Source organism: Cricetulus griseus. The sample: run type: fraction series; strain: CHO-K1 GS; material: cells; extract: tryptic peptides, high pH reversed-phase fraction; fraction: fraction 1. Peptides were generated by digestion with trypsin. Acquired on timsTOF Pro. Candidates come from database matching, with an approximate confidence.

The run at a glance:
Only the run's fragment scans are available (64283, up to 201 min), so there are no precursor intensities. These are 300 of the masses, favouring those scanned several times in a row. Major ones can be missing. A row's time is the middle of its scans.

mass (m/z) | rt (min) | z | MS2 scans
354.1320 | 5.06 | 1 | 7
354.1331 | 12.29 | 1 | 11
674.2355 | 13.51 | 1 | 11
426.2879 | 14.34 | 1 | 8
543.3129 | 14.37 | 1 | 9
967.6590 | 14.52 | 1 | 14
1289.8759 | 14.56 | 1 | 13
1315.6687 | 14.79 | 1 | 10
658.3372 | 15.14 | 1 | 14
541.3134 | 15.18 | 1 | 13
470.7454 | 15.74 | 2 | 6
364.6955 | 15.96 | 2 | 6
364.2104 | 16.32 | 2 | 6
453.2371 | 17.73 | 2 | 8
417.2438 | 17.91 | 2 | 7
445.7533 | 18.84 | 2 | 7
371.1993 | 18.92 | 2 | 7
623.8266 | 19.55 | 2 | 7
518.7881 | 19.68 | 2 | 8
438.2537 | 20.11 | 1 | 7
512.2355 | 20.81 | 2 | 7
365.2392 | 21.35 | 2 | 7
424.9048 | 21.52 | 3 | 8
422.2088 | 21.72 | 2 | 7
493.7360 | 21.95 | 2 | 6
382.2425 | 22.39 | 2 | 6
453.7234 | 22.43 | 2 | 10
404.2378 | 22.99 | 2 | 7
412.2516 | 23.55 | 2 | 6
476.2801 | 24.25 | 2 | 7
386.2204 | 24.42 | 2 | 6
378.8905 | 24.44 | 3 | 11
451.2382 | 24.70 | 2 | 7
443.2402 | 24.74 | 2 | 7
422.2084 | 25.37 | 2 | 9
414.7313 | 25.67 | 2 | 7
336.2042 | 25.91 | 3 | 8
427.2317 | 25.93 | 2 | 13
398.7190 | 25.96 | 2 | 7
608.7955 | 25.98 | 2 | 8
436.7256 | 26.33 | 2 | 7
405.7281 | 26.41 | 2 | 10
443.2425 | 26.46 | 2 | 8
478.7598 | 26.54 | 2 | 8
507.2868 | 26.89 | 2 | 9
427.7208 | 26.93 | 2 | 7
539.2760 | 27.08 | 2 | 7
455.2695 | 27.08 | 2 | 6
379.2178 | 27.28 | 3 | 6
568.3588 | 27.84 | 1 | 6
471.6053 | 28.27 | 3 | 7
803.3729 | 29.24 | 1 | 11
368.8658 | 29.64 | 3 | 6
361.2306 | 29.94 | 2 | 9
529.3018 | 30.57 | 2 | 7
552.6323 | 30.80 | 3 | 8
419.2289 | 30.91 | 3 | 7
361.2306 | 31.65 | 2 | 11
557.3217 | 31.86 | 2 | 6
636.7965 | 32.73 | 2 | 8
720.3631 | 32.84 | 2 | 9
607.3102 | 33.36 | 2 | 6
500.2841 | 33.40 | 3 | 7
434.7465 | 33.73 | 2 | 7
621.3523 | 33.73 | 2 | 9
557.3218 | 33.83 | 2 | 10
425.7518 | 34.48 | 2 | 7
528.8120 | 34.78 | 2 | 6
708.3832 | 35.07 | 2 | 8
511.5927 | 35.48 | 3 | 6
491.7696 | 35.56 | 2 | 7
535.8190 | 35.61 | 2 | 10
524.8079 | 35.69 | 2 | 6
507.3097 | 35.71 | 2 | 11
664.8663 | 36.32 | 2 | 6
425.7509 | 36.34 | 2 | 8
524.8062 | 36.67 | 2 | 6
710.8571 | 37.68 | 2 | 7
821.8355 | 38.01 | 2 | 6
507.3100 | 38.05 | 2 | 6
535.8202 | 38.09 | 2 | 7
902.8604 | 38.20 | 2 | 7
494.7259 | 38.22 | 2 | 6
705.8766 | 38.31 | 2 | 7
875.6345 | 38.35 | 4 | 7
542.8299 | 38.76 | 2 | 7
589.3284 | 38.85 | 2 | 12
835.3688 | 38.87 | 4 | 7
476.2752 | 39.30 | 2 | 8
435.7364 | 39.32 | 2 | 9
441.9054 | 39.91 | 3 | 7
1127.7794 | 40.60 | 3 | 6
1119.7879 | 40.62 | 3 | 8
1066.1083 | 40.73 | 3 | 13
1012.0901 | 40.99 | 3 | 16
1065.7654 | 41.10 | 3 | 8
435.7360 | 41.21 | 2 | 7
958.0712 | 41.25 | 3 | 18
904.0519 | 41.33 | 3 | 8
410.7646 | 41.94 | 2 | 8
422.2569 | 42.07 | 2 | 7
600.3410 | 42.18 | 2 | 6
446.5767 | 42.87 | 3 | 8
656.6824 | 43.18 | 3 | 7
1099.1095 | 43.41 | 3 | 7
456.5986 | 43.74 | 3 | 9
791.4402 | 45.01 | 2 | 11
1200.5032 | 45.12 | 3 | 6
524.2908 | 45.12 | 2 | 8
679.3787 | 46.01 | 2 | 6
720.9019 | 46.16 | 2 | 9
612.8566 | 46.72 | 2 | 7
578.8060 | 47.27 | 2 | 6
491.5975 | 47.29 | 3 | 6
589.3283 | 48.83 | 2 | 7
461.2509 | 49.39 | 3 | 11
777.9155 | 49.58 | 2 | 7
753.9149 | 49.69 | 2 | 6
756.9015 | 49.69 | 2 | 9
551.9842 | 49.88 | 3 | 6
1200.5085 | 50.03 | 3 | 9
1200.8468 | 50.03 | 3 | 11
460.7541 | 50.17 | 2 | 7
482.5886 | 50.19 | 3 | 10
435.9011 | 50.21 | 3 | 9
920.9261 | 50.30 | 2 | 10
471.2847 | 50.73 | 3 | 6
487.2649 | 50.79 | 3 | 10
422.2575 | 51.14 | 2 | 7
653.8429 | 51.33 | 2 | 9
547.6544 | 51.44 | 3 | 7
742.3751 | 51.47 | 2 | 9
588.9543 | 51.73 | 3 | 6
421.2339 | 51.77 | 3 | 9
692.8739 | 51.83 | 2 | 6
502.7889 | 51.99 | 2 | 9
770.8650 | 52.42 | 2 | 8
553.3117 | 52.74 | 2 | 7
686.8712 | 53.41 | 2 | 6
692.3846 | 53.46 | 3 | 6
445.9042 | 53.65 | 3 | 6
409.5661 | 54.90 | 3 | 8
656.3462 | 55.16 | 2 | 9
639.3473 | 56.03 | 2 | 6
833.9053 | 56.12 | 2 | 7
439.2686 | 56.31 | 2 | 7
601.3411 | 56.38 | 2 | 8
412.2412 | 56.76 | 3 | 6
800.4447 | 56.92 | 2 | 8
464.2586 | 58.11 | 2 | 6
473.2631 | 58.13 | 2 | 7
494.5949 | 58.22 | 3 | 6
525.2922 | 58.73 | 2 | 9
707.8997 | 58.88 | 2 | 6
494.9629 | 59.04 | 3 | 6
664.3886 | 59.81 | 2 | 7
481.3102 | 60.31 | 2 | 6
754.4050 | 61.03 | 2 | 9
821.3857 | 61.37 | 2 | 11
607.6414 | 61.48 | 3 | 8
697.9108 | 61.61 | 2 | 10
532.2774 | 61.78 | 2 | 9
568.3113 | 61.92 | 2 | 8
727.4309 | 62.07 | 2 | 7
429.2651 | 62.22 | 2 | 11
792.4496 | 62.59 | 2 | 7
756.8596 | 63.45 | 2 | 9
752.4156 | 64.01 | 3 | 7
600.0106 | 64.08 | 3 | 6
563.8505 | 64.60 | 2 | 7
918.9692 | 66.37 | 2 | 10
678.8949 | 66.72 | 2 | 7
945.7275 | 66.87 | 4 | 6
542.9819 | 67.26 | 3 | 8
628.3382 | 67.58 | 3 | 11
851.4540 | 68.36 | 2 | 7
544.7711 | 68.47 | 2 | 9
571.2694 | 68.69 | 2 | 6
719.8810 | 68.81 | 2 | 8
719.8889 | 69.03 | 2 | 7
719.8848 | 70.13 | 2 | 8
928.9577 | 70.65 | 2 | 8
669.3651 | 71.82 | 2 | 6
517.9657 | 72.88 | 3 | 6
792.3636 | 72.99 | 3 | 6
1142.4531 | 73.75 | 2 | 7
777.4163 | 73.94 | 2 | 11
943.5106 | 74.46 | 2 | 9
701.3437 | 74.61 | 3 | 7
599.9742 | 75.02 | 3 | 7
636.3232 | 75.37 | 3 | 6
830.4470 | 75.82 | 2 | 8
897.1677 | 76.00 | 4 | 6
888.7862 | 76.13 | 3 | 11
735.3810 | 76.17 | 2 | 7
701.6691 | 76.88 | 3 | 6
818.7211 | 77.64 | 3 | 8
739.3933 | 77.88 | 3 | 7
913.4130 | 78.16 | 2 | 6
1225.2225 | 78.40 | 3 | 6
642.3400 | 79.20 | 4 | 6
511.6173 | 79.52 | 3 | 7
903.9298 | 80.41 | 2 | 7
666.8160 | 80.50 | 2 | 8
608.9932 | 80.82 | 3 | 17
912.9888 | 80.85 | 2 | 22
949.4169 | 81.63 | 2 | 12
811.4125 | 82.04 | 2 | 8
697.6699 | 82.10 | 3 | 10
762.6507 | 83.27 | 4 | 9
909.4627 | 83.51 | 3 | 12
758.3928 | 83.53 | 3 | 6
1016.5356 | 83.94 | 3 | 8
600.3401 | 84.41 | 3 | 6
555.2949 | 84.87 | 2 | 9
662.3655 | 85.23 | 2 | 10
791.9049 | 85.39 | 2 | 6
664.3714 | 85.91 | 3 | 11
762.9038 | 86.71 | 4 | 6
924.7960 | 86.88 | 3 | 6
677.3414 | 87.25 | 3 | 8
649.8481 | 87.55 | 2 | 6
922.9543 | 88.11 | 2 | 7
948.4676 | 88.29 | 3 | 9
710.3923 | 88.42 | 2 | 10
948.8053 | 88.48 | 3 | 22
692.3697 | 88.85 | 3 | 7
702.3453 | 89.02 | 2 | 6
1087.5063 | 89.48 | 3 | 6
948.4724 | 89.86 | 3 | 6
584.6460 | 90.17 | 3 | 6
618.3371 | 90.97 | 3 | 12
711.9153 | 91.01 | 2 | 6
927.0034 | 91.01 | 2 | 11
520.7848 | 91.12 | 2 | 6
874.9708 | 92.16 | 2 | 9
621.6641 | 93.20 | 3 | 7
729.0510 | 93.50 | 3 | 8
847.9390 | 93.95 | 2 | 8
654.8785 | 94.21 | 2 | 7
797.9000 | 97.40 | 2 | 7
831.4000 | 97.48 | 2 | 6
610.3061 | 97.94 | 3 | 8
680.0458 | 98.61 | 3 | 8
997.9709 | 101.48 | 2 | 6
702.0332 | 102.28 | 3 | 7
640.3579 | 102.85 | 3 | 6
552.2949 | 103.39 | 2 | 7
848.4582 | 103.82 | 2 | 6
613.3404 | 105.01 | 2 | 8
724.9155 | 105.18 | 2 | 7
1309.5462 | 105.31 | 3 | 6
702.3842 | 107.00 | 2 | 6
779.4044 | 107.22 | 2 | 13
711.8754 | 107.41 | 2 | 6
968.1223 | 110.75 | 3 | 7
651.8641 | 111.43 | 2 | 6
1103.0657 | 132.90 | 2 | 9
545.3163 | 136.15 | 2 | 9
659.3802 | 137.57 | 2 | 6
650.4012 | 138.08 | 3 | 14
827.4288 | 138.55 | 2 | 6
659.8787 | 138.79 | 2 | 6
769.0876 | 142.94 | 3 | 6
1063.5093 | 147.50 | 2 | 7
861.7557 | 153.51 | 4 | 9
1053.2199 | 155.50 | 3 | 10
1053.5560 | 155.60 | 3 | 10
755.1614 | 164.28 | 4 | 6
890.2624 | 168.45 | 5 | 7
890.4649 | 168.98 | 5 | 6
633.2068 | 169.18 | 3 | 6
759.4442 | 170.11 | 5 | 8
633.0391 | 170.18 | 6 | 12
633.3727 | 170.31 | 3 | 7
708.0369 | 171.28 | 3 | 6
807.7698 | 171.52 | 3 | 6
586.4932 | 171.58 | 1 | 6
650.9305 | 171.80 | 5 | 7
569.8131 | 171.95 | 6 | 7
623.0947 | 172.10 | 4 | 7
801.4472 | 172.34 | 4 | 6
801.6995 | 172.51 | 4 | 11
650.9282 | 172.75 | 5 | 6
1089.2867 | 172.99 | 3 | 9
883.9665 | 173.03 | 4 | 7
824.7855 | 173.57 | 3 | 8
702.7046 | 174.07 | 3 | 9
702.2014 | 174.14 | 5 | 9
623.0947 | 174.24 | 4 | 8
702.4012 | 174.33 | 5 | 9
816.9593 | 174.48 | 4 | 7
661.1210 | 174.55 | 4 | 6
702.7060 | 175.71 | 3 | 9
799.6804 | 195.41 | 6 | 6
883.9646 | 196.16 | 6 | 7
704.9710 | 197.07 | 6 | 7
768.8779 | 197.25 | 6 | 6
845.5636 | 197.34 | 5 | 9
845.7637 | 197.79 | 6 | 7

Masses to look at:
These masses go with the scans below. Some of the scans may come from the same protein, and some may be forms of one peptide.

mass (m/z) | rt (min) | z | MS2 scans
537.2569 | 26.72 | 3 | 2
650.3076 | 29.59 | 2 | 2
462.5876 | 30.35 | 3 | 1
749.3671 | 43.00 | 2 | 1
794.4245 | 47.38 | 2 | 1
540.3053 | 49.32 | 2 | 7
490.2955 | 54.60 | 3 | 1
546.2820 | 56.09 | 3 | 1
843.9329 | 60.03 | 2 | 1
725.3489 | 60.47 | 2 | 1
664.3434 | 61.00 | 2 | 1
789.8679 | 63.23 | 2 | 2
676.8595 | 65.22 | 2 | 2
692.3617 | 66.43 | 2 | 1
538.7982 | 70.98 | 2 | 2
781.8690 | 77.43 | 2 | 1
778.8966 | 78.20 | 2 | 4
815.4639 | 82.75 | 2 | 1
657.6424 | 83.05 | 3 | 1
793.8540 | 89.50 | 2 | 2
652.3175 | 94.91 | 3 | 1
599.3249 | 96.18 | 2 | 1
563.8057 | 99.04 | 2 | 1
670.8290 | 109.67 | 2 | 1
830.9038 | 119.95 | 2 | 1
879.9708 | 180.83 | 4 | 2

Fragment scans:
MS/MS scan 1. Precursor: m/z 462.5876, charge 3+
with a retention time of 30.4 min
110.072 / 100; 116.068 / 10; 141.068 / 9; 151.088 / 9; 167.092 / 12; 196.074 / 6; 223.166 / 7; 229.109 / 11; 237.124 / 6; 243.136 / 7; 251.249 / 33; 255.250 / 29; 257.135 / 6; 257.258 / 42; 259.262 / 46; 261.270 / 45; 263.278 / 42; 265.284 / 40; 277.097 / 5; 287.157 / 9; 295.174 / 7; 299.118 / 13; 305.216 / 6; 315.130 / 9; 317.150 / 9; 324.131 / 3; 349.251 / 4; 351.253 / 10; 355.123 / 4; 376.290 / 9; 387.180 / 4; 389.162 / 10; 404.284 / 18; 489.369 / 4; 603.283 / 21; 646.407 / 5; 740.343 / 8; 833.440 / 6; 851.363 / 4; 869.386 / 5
Identified fragments: 603.283 = y5 | 740.343 = y6 +H | 869.386 = y7 +E | 404.284 = b1 +(tmtpro)-V | 646.407 = b3 +IE | 376.290 = a1 | 489.369 = a2 | 315.130 = int GEQ | 324.131 = int EHG | 110.072 = imm(H) | 305.216 = tag ion
Rank 1: (tmtpro)-VIEHGEQNR - 0.98

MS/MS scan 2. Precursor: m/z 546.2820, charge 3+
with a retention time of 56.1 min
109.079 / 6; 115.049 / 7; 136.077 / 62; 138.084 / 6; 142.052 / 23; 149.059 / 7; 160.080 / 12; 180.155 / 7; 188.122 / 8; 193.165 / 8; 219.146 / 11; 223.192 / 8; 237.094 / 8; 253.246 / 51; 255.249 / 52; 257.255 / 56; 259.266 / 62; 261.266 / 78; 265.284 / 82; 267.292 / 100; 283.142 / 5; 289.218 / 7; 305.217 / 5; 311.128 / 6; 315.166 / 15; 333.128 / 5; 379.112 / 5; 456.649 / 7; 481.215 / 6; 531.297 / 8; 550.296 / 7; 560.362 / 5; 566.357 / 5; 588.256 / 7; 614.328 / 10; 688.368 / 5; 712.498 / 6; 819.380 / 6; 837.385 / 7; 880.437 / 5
Identified fragments: 566.357 = y2 +DK(tmtpro) | 837.385 = b6 | 819.380 = b6-H2O | 136.077 = imm(Y) | 305.217 = tag ion
Rank 1: (tmtpro)-EDGSGSAYDK(tmtpro) - 0.60

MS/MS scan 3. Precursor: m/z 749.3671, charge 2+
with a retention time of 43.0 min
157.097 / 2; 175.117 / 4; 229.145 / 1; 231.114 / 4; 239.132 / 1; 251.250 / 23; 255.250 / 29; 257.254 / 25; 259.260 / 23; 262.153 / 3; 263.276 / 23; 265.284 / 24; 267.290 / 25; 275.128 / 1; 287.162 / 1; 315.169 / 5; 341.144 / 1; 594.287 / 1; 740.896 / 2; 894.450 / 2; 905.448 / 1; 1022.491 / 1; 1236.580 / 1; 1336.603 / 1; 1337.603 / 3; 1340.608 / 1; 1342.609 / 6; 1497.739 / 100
Identified fragments: 175.117 = y1 +R | 262.153 = y2 +S | 594.287 = b2 +(tmtpro)-C(cam)E | 1022.491 = b6 | 1236.580 = b8 +VD
Rank 1: (tmtpro)-C(cam)ESNVQVDSR - 0.90

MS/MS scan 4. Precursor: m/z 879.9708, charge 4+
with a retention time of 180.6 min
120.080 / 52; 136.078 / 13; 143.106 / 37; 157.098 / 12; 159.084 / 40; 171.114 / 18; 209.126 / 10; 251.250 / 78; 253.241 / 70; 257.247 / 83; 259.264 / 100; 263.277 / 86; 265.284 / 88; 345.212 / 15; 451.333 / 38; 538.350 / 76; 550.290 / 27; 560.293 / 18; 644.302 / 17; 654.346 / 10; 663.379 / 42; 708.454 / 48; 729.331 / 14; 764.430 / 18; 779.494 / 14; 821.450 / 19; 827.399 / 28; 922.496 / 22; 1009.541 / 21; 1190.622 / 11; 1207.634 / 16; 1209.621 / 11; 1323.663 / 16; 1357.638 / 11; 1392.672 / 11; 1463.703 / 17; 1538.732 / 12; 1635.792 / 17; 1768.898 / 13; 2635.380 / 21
Identified fragments: 538.350 = y2 +SK(tmtpro) | 550.290 = b2 +(tmtpro)-MN | 663.379 = b3 +I | 764.430 = b4 +T | 1357.638 = y9-H2O | 120.080 = imm(F)
Rank 1: (tmtpro)-MNITK(tmtpro)GGLVLFSANSNSSC(cam)M(ox)ELSK(tmtpro) - 0.60

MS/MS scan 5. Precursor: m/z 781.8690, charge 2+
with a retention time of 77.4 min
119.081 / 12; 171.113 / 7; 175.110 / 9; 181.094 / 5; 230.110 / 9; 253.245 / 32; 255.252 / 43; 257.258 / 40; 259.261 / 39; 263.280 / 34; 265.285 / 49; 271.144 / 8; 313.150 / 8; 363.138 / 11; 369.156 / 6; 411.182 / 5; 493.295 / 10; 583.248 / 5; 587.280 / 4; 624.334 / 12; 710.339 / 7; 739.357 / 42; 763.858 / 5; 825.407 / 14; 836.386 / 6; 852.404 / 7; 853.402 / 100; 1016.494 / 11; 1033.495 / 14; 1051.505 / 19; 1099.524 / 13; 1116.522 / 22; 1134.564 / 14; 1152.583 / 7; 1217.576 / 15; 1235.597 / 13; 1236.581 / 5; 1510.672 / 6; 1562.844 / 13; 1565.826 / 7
Identified fragments: 411.182 = y3 +TQY | 710.339 = y6 +PTT | 493.295 = b2 +(tmtpro)-ST | 624.334 = b3 +M | 739.357 = b4 +D | 853.402 = b5 +N | 1051.505 = b7 +PT | 836.386 = b5-NH3 | 1033.495 = b7-H2O | 1235.597 = b9-H2O | 1236.581 = b9-NH3 | 825.407 = a5 | 313.150 = int NPT
Rank 1: (tmtpro)-STMDNPTTTQY - 0.99

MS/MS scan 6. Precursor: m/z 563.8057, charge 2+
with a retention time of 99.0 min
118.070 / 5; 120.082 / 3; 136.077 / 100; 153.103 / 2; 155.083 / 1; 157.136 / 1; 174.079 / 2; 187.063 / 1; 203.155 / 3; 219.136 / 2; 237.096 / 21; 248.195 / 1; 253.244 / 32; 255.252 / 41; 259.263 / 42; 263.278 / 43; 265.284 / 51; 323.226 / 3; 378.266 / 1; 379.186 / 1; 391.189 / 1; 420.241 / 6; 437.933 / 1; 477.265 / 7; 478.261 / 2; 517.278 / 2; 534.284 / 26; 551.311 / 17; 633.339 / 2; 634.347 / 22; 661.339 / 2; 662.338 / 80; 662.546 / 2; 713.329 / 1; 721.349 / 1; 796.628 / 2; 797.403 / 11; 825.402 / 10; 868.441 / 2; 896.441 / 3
Identified fragments: 420.241 = b1 +(tmtpro)-D | 477.265 = b2 +G | 534.284 = b3 +G | 662.338 = b4 +Q | 825.402 = b5 +Y | 896.441 = b6 +A | 634.347 = a4 | 868.441 = a6 | 136.077 = imm(Y)
Rank 1: (tmtpro)-DGGQYALV - 0.95

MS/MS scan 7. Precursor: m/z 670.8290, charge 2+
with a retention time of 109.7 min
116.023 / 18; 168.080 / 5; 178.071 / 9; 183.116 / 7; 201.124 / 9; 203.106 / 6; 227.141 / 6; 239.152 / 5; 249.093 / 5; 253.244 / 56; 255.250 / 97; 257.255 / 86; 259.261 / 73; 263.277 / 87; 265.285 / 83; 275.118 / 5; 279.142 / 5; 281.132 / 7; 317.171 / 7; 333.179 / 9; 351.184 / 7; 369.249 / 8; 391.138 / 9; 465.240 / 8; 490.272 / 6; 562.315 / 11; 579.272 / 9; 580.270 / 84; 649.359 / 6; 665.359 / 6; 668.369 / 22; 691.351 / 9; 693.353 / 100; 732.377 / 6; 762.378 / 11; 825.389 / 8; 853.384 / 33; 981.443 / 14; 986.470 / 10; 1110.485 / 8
Identified fragments: 465.240 = b1 +(tmtpro)-C(cam) | 580.270 = b2 +D | 693.353 = b3 +L | 853.384 = b4 +C(cam) | 981.443 = b5 +Q | 1110.485 = b6 +E | 665.359 = a3 | 825.389 = a4
Rank 1: (tmtpro)-C(cam)DLC(cam)QEVL - 0.98

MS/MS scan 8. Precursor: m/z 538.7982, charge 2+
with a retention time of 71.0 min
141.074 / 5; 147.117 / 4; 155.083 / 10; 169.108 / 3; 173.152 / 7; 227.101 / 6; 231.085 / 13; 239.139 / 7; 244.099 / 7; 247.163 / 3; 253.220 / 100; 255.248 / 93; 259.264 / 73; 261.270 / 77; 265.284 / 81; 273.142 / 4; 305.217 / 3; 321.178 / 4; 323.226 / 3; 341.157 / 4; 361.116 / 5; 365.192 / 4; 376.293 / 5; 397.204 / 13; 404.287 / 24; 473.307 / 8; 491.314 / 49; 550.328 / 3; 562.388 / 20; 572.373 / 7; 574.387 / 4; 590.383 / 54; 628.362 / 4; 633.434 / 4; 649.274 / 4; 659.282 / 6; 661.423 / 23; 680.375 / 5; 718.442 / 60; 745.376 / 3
Identified fragments: 404.287 = b1 +(tmtpro)-V | 491.314 = b2 +S | 590.383 = b3 +V | 661.423 = b4 +A | 718.442 = b5 +G | 473.307 = b2-H2O | 572.373 = b3-H2O | 376.293 = a1 | 562.388 = a3 | 305.217 = tag ion
Rank 1: (tmtpro)-VSVAGPEN - 0.98

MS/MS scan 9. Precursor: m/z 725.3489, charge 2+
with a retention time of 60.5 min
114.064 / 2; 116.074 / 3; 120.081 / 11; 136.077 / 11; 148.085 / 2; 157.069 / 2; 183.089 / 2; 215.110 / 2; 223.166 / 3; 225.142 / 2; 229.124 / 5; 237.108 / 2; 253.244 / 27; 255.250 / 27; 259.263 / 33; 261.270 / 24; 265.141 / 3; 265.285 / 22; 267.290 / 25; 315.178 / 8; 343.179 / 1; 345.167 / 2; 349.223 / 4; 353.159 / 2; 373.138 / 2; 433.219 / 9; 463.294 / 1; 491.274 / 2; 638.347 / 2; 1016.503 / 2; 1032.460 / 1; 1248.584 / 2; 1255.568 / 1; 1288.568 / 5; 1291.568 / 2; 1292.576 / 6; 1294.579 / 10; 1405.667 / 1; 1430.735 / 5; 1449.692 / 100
Identified fragments: 433.219 = y4 | 491.274 = b2 +(tmtpro)-GE | 638.347 = b3 +F | 215.110 = y2-NH3 | 1449.692 = p | 120.081 = imm(F) | 136.077 = imm(Y)
Rank 1: (tmtpro)-GEFYTDSNGR - 0.90

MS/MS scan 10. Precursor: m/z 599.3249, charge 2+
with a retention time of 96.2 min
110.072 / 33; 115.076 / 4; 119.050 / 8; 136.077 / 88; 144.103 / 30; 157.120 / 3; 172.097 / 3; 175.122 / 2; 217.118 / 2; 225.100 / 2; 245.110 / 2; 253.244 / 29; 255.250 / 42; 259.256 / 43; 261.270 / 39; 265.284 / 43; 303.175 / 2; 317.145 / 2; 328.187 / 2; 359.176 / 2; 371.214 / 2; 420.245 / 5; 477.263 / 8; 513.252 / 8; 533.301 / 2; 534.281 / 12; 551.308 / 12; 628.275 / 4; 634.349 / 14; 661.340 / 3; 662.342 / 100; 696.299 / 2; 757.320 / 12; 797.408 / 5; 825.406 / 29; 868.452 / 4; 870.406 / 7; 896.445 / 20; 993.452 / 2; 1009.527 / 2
Relative to scan 6, this peptide measures about 71.04 Da heavier. Shared peaks include that scan's b1, b2, b3, b4, b5 and b6.
Identified fragments: 420.245 = b1 +(tmtpro)-D | 477.263 = b2 +G | 534.281 = b3 +G | 662.342 = b4 +Q | 825.406 = b5 +Y | 896.445 = b6 +A | 1009.527 = b7 +L | 634.349 = a4 | 797.408 = a5 | 868.452 = a6 | 136.077 = imm(Y)
Rank 1: (tmtpro)-DGGQYALVA - 0.99

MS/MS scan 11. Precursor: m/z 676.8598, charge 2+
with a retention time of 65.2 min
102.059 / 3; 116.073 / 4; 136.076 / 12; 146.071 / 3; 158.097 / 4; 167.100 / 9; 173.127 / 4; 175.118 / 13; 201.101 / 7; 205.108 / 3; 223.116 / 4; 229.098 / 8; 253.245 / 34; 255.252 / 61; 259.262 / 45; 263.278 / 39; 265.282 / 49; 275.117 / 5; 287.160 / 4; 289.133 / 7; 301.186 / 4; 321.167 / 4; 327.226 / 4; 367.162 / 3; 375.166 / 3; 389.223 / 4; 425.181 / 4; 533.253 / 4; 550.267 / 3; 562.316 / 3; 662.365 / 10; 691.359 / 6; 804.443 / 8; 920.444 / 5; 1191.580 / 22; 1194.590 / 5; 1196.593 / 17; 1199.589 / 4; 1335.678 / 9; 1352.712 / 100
Identified fragments: 175.118 = y1 +R | 662.365 = y5 | 920.444 = y7 +EE | 562.316 = b2 +(tmtpro)-QE | 691.359 = b3 +E | 804.443 = b4 +I | 1352.712 = p | 136.076 = imm(Y)
Rank 1: (tmtpro)-QEEIPNYR - 0.70

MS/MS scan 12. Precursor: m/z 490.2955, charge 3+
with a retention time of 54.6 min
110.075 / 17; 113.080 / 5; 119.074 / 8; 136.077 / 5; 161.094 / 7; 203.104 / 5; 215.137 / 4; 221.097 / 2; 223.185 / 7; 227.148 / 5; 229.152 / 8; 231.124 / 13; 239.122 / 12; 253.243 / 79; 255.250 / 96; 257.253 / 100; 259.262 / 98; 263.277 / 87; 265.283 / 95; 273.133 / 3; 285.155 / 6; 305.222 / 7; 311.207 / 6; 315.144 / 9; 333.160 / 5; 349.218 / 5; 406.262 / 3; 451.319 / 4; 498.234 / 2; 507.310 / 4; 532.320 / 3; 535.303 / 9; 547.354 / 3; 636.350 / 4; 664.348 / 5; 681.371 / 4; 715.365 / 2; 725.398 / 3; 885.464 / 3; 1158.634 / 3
Identified fragments: nothing assigned
Rank 1: not identified

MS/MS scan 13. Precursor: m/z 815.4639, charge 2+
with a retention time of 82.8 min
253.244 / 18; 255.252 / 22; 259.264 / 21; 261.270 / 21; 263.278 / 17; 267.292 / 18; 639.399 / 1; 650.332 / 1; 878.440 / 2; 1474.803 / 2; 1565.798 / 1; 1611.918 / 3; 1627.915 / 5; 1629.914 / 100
Identified fragments: 639.399 = y3 +TSK(tmtpro) | 650.332 = b3 +(tmtpro)-TED | 878.440 = b5 +EV | 1629.914 = p
Rank 1: (tmtpro)-TEDEVLTSK(tmtpro) - 0.90

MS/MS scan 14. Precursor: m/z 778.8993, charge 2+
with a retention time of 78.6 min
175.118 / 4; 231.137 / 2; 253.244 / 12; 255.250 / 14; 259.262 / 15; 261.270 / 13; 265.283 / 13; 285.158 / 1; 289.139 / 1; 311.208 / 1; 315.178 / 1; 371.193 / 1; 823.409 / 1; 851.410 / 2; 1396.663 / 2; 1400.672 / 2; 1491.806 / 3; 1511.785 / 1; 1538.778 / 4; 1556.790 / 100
Identified fragments: 175.118 = y1 +R | 851.410 = b5 | 823.409 = a5 | 1556.790 = p
Rank 1: (tmtpro)-SSNEEVTSMIR - 0.60

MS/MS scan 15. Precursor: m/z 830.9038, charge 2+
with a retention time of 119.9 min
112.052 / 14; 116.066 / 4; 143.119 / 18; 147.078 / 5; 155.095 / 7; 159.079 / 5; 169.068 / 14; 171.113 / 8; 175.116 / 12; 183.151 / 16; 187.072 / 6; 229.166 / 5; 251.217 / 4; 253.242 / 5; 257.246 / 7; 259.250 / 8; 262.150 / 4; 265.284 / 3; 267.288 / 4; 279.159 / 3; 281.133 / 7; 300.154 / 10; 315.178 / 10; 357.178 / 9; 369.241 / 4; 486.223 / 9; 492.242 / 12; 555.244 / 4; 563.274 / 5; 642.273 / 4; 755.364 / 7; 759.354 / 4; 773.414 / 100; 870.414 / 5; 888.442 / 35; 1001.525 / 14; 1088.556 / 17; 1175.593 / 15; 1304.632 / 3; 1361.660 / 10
Identified fragments: 175.116 = y1 +R | 262.150 = y2 +S | 492.242 = y4 +TE | 563.274 = y5 +A | 773.414 = y7 +PL | 888.442 = y8 +D | 1001.525 = y9 +L | 1088.556 = y10 +S | 1175.593 = y11 +S | 1304.632 = y12 +E | 1361.660 = y13 +G | 187.072 = b2 +(ac)-SG | 300.154 = b3 +L | 357.178 = b4 +G | 486.223 = b5 +E | 555.244 = b6-H2O | 642.273 = b7-H2O | 755.364 = b8-H2O | 159.079 = a2 | 143.119 = int GL-CO | 171.113 = int GL
Rank 1: (ac)-SGLGESSLDPLATESR - 0.99

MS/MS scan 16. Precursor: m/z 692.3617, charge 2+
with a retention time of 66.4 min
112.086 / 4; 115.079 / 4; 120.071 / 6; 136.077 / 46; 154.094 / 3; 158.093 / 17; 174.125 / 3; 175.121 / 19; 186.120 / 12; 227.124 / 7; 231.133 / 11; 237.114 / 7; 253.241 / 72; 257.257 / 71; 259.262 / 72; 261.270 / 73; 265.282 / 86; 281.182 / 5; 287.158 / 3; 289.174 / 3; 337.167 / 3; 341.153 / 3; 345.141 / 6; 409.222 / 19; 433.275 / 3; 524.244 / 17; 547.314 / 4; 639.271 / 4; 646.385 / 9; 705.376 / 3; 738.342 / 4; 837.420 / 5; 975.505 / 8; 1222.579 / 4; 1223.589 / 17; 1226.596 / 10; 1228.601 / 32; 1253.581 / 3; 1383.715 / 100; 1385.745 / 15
Identified fragments: 175.121 = y1 +R | 409.222 = y3 +YA | 524.244 = y4 +D | 639.271 = y5 +D | 738.342 = y6 +V | 837.420 = y7 +V | 433.275 = b1 +(tmtpro)-Q | 547.314 = b2 +N | 646.385 = b3 +V | 975.505 = b6 +VDD | 158.093 = y1-NH3 | 1383.715 = p | 112.086 = imm(R-NH3) | 136.077 = imm(Y)
Rank 1: (tmtpro)-QNVVDDYAR - 0.99

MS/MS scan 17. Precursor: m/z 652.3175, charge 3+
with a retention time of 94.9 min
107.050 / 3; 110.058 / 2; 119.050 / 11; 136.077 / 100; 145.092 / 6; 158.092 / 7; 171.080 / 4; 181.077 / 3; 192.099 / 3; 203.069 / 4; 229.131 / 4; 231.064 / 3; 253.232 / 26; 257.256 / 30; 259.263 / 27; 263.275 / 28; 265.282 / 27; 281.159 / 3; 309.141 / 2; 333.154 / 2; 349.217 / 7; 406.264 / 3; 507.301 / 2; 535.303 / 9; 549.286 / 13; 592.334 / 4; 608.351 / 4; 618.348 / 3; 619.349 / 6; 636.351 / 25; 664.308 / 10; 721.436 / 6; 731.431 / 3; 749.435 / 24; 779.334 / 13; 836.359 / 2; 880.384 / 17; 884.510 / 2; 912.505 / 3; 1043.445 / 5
Identified fragments: 549.286 = y5 | 664.308 = y6 +D | 779.334 = y7 +D | 880.384 = y8 +T | 1043.445 = y9 +Y | 406.264 = b1 +(tmtpro)-T | 535.303 = b2 +E | 636.351 = b3 +T | 749.435 = b4 +L | 912.505 = b5 +Y | 158.092 = y1-NH3 | 229.131 = y2-NH3 | 618.348 = b3-H2O | 731.431 = b4-H2O | 608.351 = a3 | 721.436 = a4 | 884.510 = a5 | 136.077 = imm(Y)
Rank 1: (tmtpro)-TETLYYTDDTAMAR - 0.99

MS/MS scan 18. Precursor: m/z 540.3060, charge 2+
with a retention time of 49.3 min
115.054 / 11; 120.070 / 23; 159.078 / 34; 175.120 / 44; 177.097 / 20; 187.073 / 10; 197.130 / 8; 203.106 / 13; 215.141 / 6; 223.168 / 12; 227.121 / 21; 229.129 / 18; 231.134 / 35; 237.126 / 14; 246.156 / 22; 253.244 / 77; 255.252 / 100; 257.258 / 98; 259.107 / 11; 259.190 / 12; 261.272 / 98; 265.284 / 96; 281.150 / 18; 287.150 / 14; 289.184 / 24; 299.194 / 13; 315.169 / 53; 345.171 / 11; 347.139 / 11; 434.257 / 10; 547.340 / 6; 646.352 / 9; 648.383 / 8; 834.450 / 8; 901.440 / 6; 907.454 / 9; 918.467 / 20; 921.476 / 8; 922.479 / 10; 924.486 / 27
Identified fragments: 175.120 = y1 +R | 246.156 = y2 +A | 646.352 = y6 | 434.257 = b1 +(tmtpro)-E | 547.340 = b2 +L | 648.383 = b3 +T | 834.450 = b5 +AD | 229.129 = y2-NH3 | 315.169 = y6-NH3 2+
Rank 1: (tmtpro)-ELTADAR - 0.98

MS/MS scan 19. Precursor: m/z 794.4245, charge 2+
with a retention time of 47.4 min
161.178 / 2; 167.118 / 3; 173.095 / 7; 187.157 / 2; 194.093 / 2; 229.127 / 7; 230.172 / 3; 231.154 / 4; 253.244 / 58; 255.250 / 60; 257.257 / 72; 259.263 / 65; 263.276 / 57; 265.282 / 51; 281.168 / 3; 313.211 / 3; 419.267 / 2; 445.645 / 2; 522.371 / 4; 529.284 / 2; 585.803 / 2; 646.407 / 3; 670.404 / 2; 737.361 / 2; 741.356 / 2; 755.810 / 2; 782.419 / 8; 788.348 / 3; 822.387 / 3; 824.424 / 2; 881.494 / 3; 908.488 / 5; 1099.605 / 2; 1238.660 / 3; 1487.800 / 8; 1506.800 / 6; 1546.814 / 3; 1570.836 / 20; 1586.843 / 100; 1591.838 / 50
Identified fragments: 881.494 = y5 | 822.387 = b5
Rank 1: (tmtpro)-NNSSDVDTK(tmtpro) - 0.30

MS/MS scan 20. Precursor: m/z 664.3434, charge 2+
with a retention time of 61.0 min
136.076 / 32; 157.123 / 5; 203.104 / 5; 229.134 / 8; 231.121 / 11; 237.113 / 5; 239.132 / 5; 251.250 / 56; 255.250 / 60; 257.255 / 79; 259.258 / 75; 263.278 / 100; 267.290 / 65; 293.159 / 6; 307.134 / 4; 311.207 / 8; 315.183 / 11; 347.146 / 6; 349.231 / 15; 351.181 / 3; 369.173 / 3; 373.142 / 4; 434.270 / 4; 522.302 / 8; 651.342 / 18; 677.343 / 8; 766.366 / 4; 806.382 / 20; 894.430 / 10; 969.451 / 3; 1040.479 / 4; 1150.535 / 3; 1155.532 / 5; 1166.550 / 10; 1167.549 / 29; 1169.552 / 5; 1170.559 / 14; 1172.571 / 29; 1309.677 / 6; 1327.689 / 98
Identified fragments: 522.302 = y4 | 651.342 = y5 +E | 766.366 = y6 +D | 894.430 = y7 +Q | 677.343 = b3 +(tmtpro)-EQD | 806.382 = b4 +E | 969.451 = b5 +Y | 1040.479 = b6 +A | 136.076 = imm(Y)
Rank 1: (tmtpro)-EQDEYALR - 0.90

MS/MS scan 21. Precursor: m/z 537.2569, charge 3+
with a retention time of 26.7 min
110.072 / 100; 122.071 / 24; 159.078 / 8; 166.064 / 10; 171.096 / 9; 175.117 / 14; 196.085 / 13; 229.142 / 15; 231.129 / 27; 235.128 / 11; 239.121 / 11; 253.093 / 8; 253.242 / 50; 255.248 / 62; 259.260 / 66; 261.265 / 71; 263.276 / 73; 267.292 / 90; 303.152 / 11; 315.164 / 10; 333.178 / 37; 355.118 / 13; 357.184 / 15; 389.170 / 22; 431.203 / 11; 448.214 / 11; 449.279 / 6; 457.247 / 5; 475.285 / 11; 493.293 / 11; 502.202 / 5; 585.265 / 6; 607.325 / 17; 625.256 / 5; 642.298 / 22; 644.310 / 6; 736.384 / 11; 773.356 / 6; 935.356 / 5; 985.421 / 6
Identified fragments: 175.117 = y1 +R | 448.214 = y4 +SAD | 585.265 = y5 +H | 642.298 = y6 +G | 493.293 = b2 +(tmtpro)-ST | 607.325 = b3 +N | 736.384 = b4 +E | 985.421 = y9-H2O | 475.285 = b2-H2O | 110.072 = imm(H)
Rank 1: (tmtpro)-STNETMGHSADR - 0.90

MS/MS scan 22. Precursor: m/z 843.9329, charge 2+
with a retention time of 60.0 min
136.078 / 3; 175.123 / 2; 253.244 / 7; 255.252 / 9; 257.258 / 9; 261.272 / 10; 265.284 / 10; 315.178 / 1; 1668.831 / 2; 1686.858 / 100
Identified fragments: 1686.858 = p | 136.078 = imm(Y)
Rank 1: (tmtpro)-SVVYQETNGETR - 0.60

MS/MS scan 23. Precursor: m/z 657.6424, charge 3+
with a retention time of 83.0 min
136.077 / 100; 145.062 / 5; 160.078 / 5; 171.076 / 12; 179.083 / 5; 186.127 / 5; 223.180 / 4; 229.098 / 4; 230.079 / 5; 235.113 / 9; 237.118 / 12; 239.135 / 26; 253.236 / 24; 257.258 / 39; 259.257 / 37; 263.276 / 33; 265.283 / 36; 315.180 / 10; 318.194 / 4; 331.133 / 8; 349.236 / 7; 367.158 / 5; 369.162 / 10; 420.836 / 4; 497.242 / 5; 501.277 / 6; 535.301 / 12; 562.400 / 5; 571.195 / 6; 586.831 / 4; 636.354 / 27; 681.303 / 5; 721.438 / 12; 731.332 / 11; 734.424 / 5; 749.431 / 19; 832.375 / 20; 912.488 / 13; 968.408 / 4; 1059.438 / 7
Relative to scan 17, this peptide measures about 15.97 Da heavier. Shared peaks include scan 17's b2, b3, b4 and b5. Moved by the same mass: that scan's y9 to 1059.438.
Identified fragments: 1059.438 = y9 | 535.301 = b2 +(tmtpro)-TE | 636.354 = b3 +T | 749.431 = b4 +L | 912.488 = b5 +Y | 501.277 = y5-CH4SO | 731.332 = y7-CH4SO | 832.375 = y8-CH4SO | 721.438 = a4 | 136.077 = imm(Y)
Rank 1: (tmtpro)-TETLYYTDDTAM(ox)AR - 0.85

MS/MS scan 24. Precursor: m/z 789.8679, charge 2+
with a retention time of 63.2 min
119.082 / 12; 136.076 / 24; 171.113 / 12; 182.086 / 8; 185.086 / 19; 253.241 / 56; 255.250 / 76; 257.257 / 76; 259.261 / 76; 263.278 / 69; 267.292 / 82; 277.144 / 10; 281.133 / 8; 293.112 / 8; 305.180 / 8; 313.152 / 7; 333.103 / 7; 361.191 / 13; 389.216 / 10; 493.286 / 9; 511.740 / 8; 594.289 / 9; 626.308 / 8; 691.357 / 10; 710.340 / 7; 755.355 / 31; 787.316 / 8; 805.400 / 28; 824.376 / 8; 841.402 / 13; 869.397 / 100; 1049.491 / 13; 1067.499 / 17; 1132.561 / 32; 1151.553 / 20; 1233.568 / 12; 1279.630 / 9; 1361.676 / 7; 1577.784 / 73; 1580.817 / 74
Compared with scan 5, the neutral mass is about 16.00 Da heavier. The peaks in common include that scan's y6. Shifted by that mass: that scan's b4 to 755.355, b5 to 869.397, b7 to 1067.499.
Identified fragments: 710.340 = y6 | 824.376 = y7 +N | 755.355 = b4 | 869.397 = b5 +N | 1067.499 = b7 +PT | 293.112 = y2-NH3 | 691.357 = b4-CH4SO | 805.400 = b5-CH4SO | 1049.491 = b7-H2O | 841.402 = a5 | 313.152 = int NPT | 136.076 = imm(Y)
Rank 1: (tmtpro)-STM(ox)DNPTTTQY - 0.75

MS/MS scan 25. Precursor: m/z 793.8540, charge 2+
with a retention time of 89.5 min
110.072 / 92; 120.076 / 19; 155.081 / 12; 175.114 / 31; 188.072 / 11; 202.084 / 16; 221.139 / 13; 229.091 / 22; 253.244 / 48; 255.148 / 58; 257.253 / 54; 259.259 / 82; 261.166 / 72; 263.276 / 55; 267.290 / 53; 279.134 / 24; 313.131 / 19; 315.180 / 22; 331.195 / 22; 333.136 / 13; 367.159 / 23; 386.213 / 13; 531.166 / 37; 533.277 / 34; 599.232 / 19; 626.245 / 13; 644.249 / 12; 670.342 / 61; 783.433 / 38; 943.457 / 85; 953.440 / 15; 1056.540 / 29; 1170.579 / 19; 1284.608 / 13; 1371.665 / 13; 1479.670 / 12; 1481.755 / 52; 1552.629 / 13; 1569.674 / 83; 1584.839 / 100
Identified fragments: nothing assigned
Rank 1: no reliable match

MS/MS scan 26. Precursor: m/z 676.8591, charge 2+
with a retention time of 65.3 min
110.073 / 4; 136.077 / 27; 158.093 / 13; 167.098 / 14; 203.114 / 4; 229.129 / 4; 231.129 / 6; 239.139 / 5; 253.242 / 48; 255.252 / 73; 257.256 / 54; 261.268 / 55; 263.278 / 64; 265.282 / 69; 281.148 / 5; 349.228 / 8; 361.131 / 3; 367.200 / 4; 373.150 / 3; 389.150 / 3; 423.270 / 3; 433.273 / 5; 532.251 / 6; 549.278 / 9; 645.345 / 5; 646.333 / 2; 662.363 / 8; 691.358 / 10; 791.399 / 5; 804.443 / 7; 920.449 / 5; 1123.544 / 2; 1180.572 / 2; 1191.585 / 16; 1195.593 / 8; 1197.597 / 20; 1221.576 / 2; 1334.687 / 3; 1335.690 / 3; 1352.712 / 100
Identified fragments: 549.278 = y4 | 662.363 = y5 +I | 791.399 = y6 +E | 920.449 = y7 +E | 433.273 = b1 +(tmtpro)-Q | 691.358 = b3 +EE | 804.443 = b4 +I | 158.093 = y1-NH3 | 532.251 = y4-NH3 | 1352.712 = p | 136.077 = imm(Y)
Rank 1: (tmtpro)-QEEIPNYR - 0.75

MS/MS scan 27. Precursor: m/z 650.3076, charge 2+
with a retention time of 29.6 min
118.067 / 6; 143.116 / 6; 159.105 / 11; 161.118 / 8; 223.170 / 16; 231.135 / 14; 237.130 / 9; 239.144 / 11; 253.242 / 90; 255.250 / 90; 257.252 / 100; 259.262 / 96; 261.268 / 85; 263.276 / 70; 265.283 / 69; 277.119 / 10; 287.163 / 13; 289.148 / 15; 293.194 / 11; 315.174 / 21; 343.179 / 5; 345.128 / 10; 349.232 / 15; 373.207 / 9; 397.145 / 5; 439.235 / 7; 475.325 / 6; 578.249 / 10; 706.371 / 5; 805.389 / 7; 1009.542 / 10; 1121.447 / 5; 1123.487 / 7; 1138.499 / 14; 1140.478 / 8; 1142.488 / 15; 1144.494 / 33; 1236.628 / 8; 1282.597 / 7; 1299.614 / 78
Identified fragments: nothing assigned
Rank 1: no peptide assigned

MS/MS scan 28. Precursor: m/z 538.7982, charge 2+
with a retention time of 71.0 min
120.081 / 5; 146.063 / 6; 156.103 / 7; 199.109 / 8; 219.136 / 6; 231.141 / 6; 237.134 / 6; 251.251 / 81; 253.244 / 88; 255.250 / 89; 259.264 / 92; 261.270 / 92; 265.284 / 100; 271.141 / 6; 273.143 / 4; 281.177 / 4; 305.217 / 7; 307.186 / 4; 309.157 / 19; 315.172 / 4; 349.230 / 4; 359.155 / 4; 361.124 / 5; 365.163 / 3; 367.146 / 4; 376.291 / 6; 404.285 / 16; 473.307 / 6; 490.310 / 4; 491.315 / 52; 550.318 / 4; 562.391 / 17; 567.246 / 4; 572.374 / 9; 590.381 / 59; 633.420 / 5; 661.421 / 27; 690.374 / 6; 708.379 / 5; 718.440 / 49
Same precursor as scan 8 and at about the same time. Recurring here: scan 8's b1, b2, b3, b4 and b5.
Identified fragments: 359.155 = y3 +PEN | 404.285 = b1 +(tmtpro)-V | 491.315 = b2 +S | 590.381 = b3 +V | 661.421 = b4 +A | 718.440 = b5 +G | 473.307 = b2-H2O | 572.374 = b3-H2O | 376.291 = a1 | 562.391 = a3 | 633.420 = a4
Rank 1: (tmtpro)-VSVAGPEN - 0.98

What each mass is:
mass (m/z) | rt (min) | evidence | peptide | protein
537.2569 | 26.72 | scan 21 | (tmtpro)-STNETMGHSADR | Hadhb
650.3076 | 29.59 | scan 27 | not assigned | -
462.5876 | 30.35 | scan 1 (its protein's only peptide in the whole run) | (tmtpro)-VIEHGEQNR | Arhgap27 (rests on one peptide)
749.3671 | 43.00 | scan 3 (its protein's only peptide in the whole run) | (tmtpro)-C(cam)ESNVQVDSR | Tudor domain-containing protein 3 (A0A061ILG4) (rests on one peptide)
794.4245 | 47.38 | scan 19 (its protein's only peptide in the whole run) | (tmtpro)-NNSSDVDTK(tmtpro) (only a guess) | Ctif, if the peptide is right (rests on one peptide)
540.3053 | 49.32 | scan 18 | (tmtpro)-ELTADAR | Lims1
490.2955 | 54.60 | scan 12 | not assigned | -
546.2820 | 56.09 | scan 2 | (tmtpro)-EDGSGSAYDK(tmtpro) (uncertain) | Rragc, if the peptide is right
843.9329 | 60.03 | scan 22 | (tmtpro)-SVVYQETNGETR (uncertain) | Prpsap1, if the peptide is right
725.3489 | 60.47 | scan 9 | (tmtpro)-GEFYTDSNGR | Man2b1
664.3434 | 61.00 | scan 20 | (tmtpro)-EQDEYALR | Hadhb
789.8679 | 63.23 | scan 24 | (tmtpro)-STM(ox)DNPTTTQY (uncertain) | Microtubule-associated proteins 1A/1B light chain 3A (G3HAP1), if the peptide is right
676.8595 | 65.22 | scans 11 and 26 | (tmtpro)-QEEIPNYR (uncertain) | Prpsap1, if the peptide is right
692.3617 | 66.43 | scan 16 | (tmtpro)-QNVVDDYAR | Man2b1
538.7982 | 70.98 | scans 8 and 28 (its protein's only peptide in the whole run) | (tmtpro)-VSVAGPEN | CUNH12orf43 (rests on one peptide)
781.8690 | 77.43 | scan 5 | (tmtpro)-STMDNPTTTQY | Microtubule-associated proteins 1A/1B light chain 3A (G3HAP1)
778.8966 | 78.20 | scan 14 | (tmtpro)-SSNEEVTSMIR (uncertain) | Adenylosuccinate synthetase (A0A061HZ00), if the peptide is right
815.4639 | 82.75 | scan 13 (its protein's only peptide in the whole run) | (tmtpro)-TEDEVLTSK(tmtpro) | Trir (rests on one peptide)
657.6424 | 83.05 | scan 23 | (tmtpro)-TETLYYTDDTAM(ox)AR | Adprs
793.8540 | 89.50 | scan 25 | not assigned | -
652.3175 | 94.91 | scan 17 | (tmtpro)-TETLYYTDDTAMAR | Adprs
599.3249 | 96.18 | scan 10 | (tmtpro)-DGGQYALVA | Hadhb
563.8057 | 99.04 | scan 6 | (tmtpro)-DGGQYALV | Hadhb
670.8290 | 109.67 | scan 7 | (tmtpro)-C(cam)DLC(cam)QEVL | Lims1
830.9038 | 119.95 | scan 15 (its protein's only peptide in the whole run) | (ac)-SGLGESSLDPLATESR | Ncoa3 (rests on one peptide)
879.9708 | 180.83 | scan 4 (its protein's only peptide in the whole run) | (tmtpro)-MNITK(tmtpro)GGLVLFSANSNSSC(cam)M(ox)ELSK(tmtpro) (uncertain) | Prpsap2, if the peptide is right (rests on one peptide)

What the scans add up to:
- Scans 6, 10, 20 and 21: 4 peptides of Trifunctional enzyme subunit beta, mitochondrial (Hadhb, A0A8C2MCX5). These scans cover residues 219-230, 241-248 and 449-457 of its 475 residues.
- Scans 7 and 18: 2 peptides of LIM and senescent cell antigen-like-containing domain protein (Lims1, A0A8C2MBA3). These scans cover residues 159-166 and 229-235 of its 396 residues.
- Scans 9 and 16: 2 peptides of Alpha-mannosidase (Man2b1, G3HCV4). These scans cover residues 455-463 and 741-750 of its 1009 residues.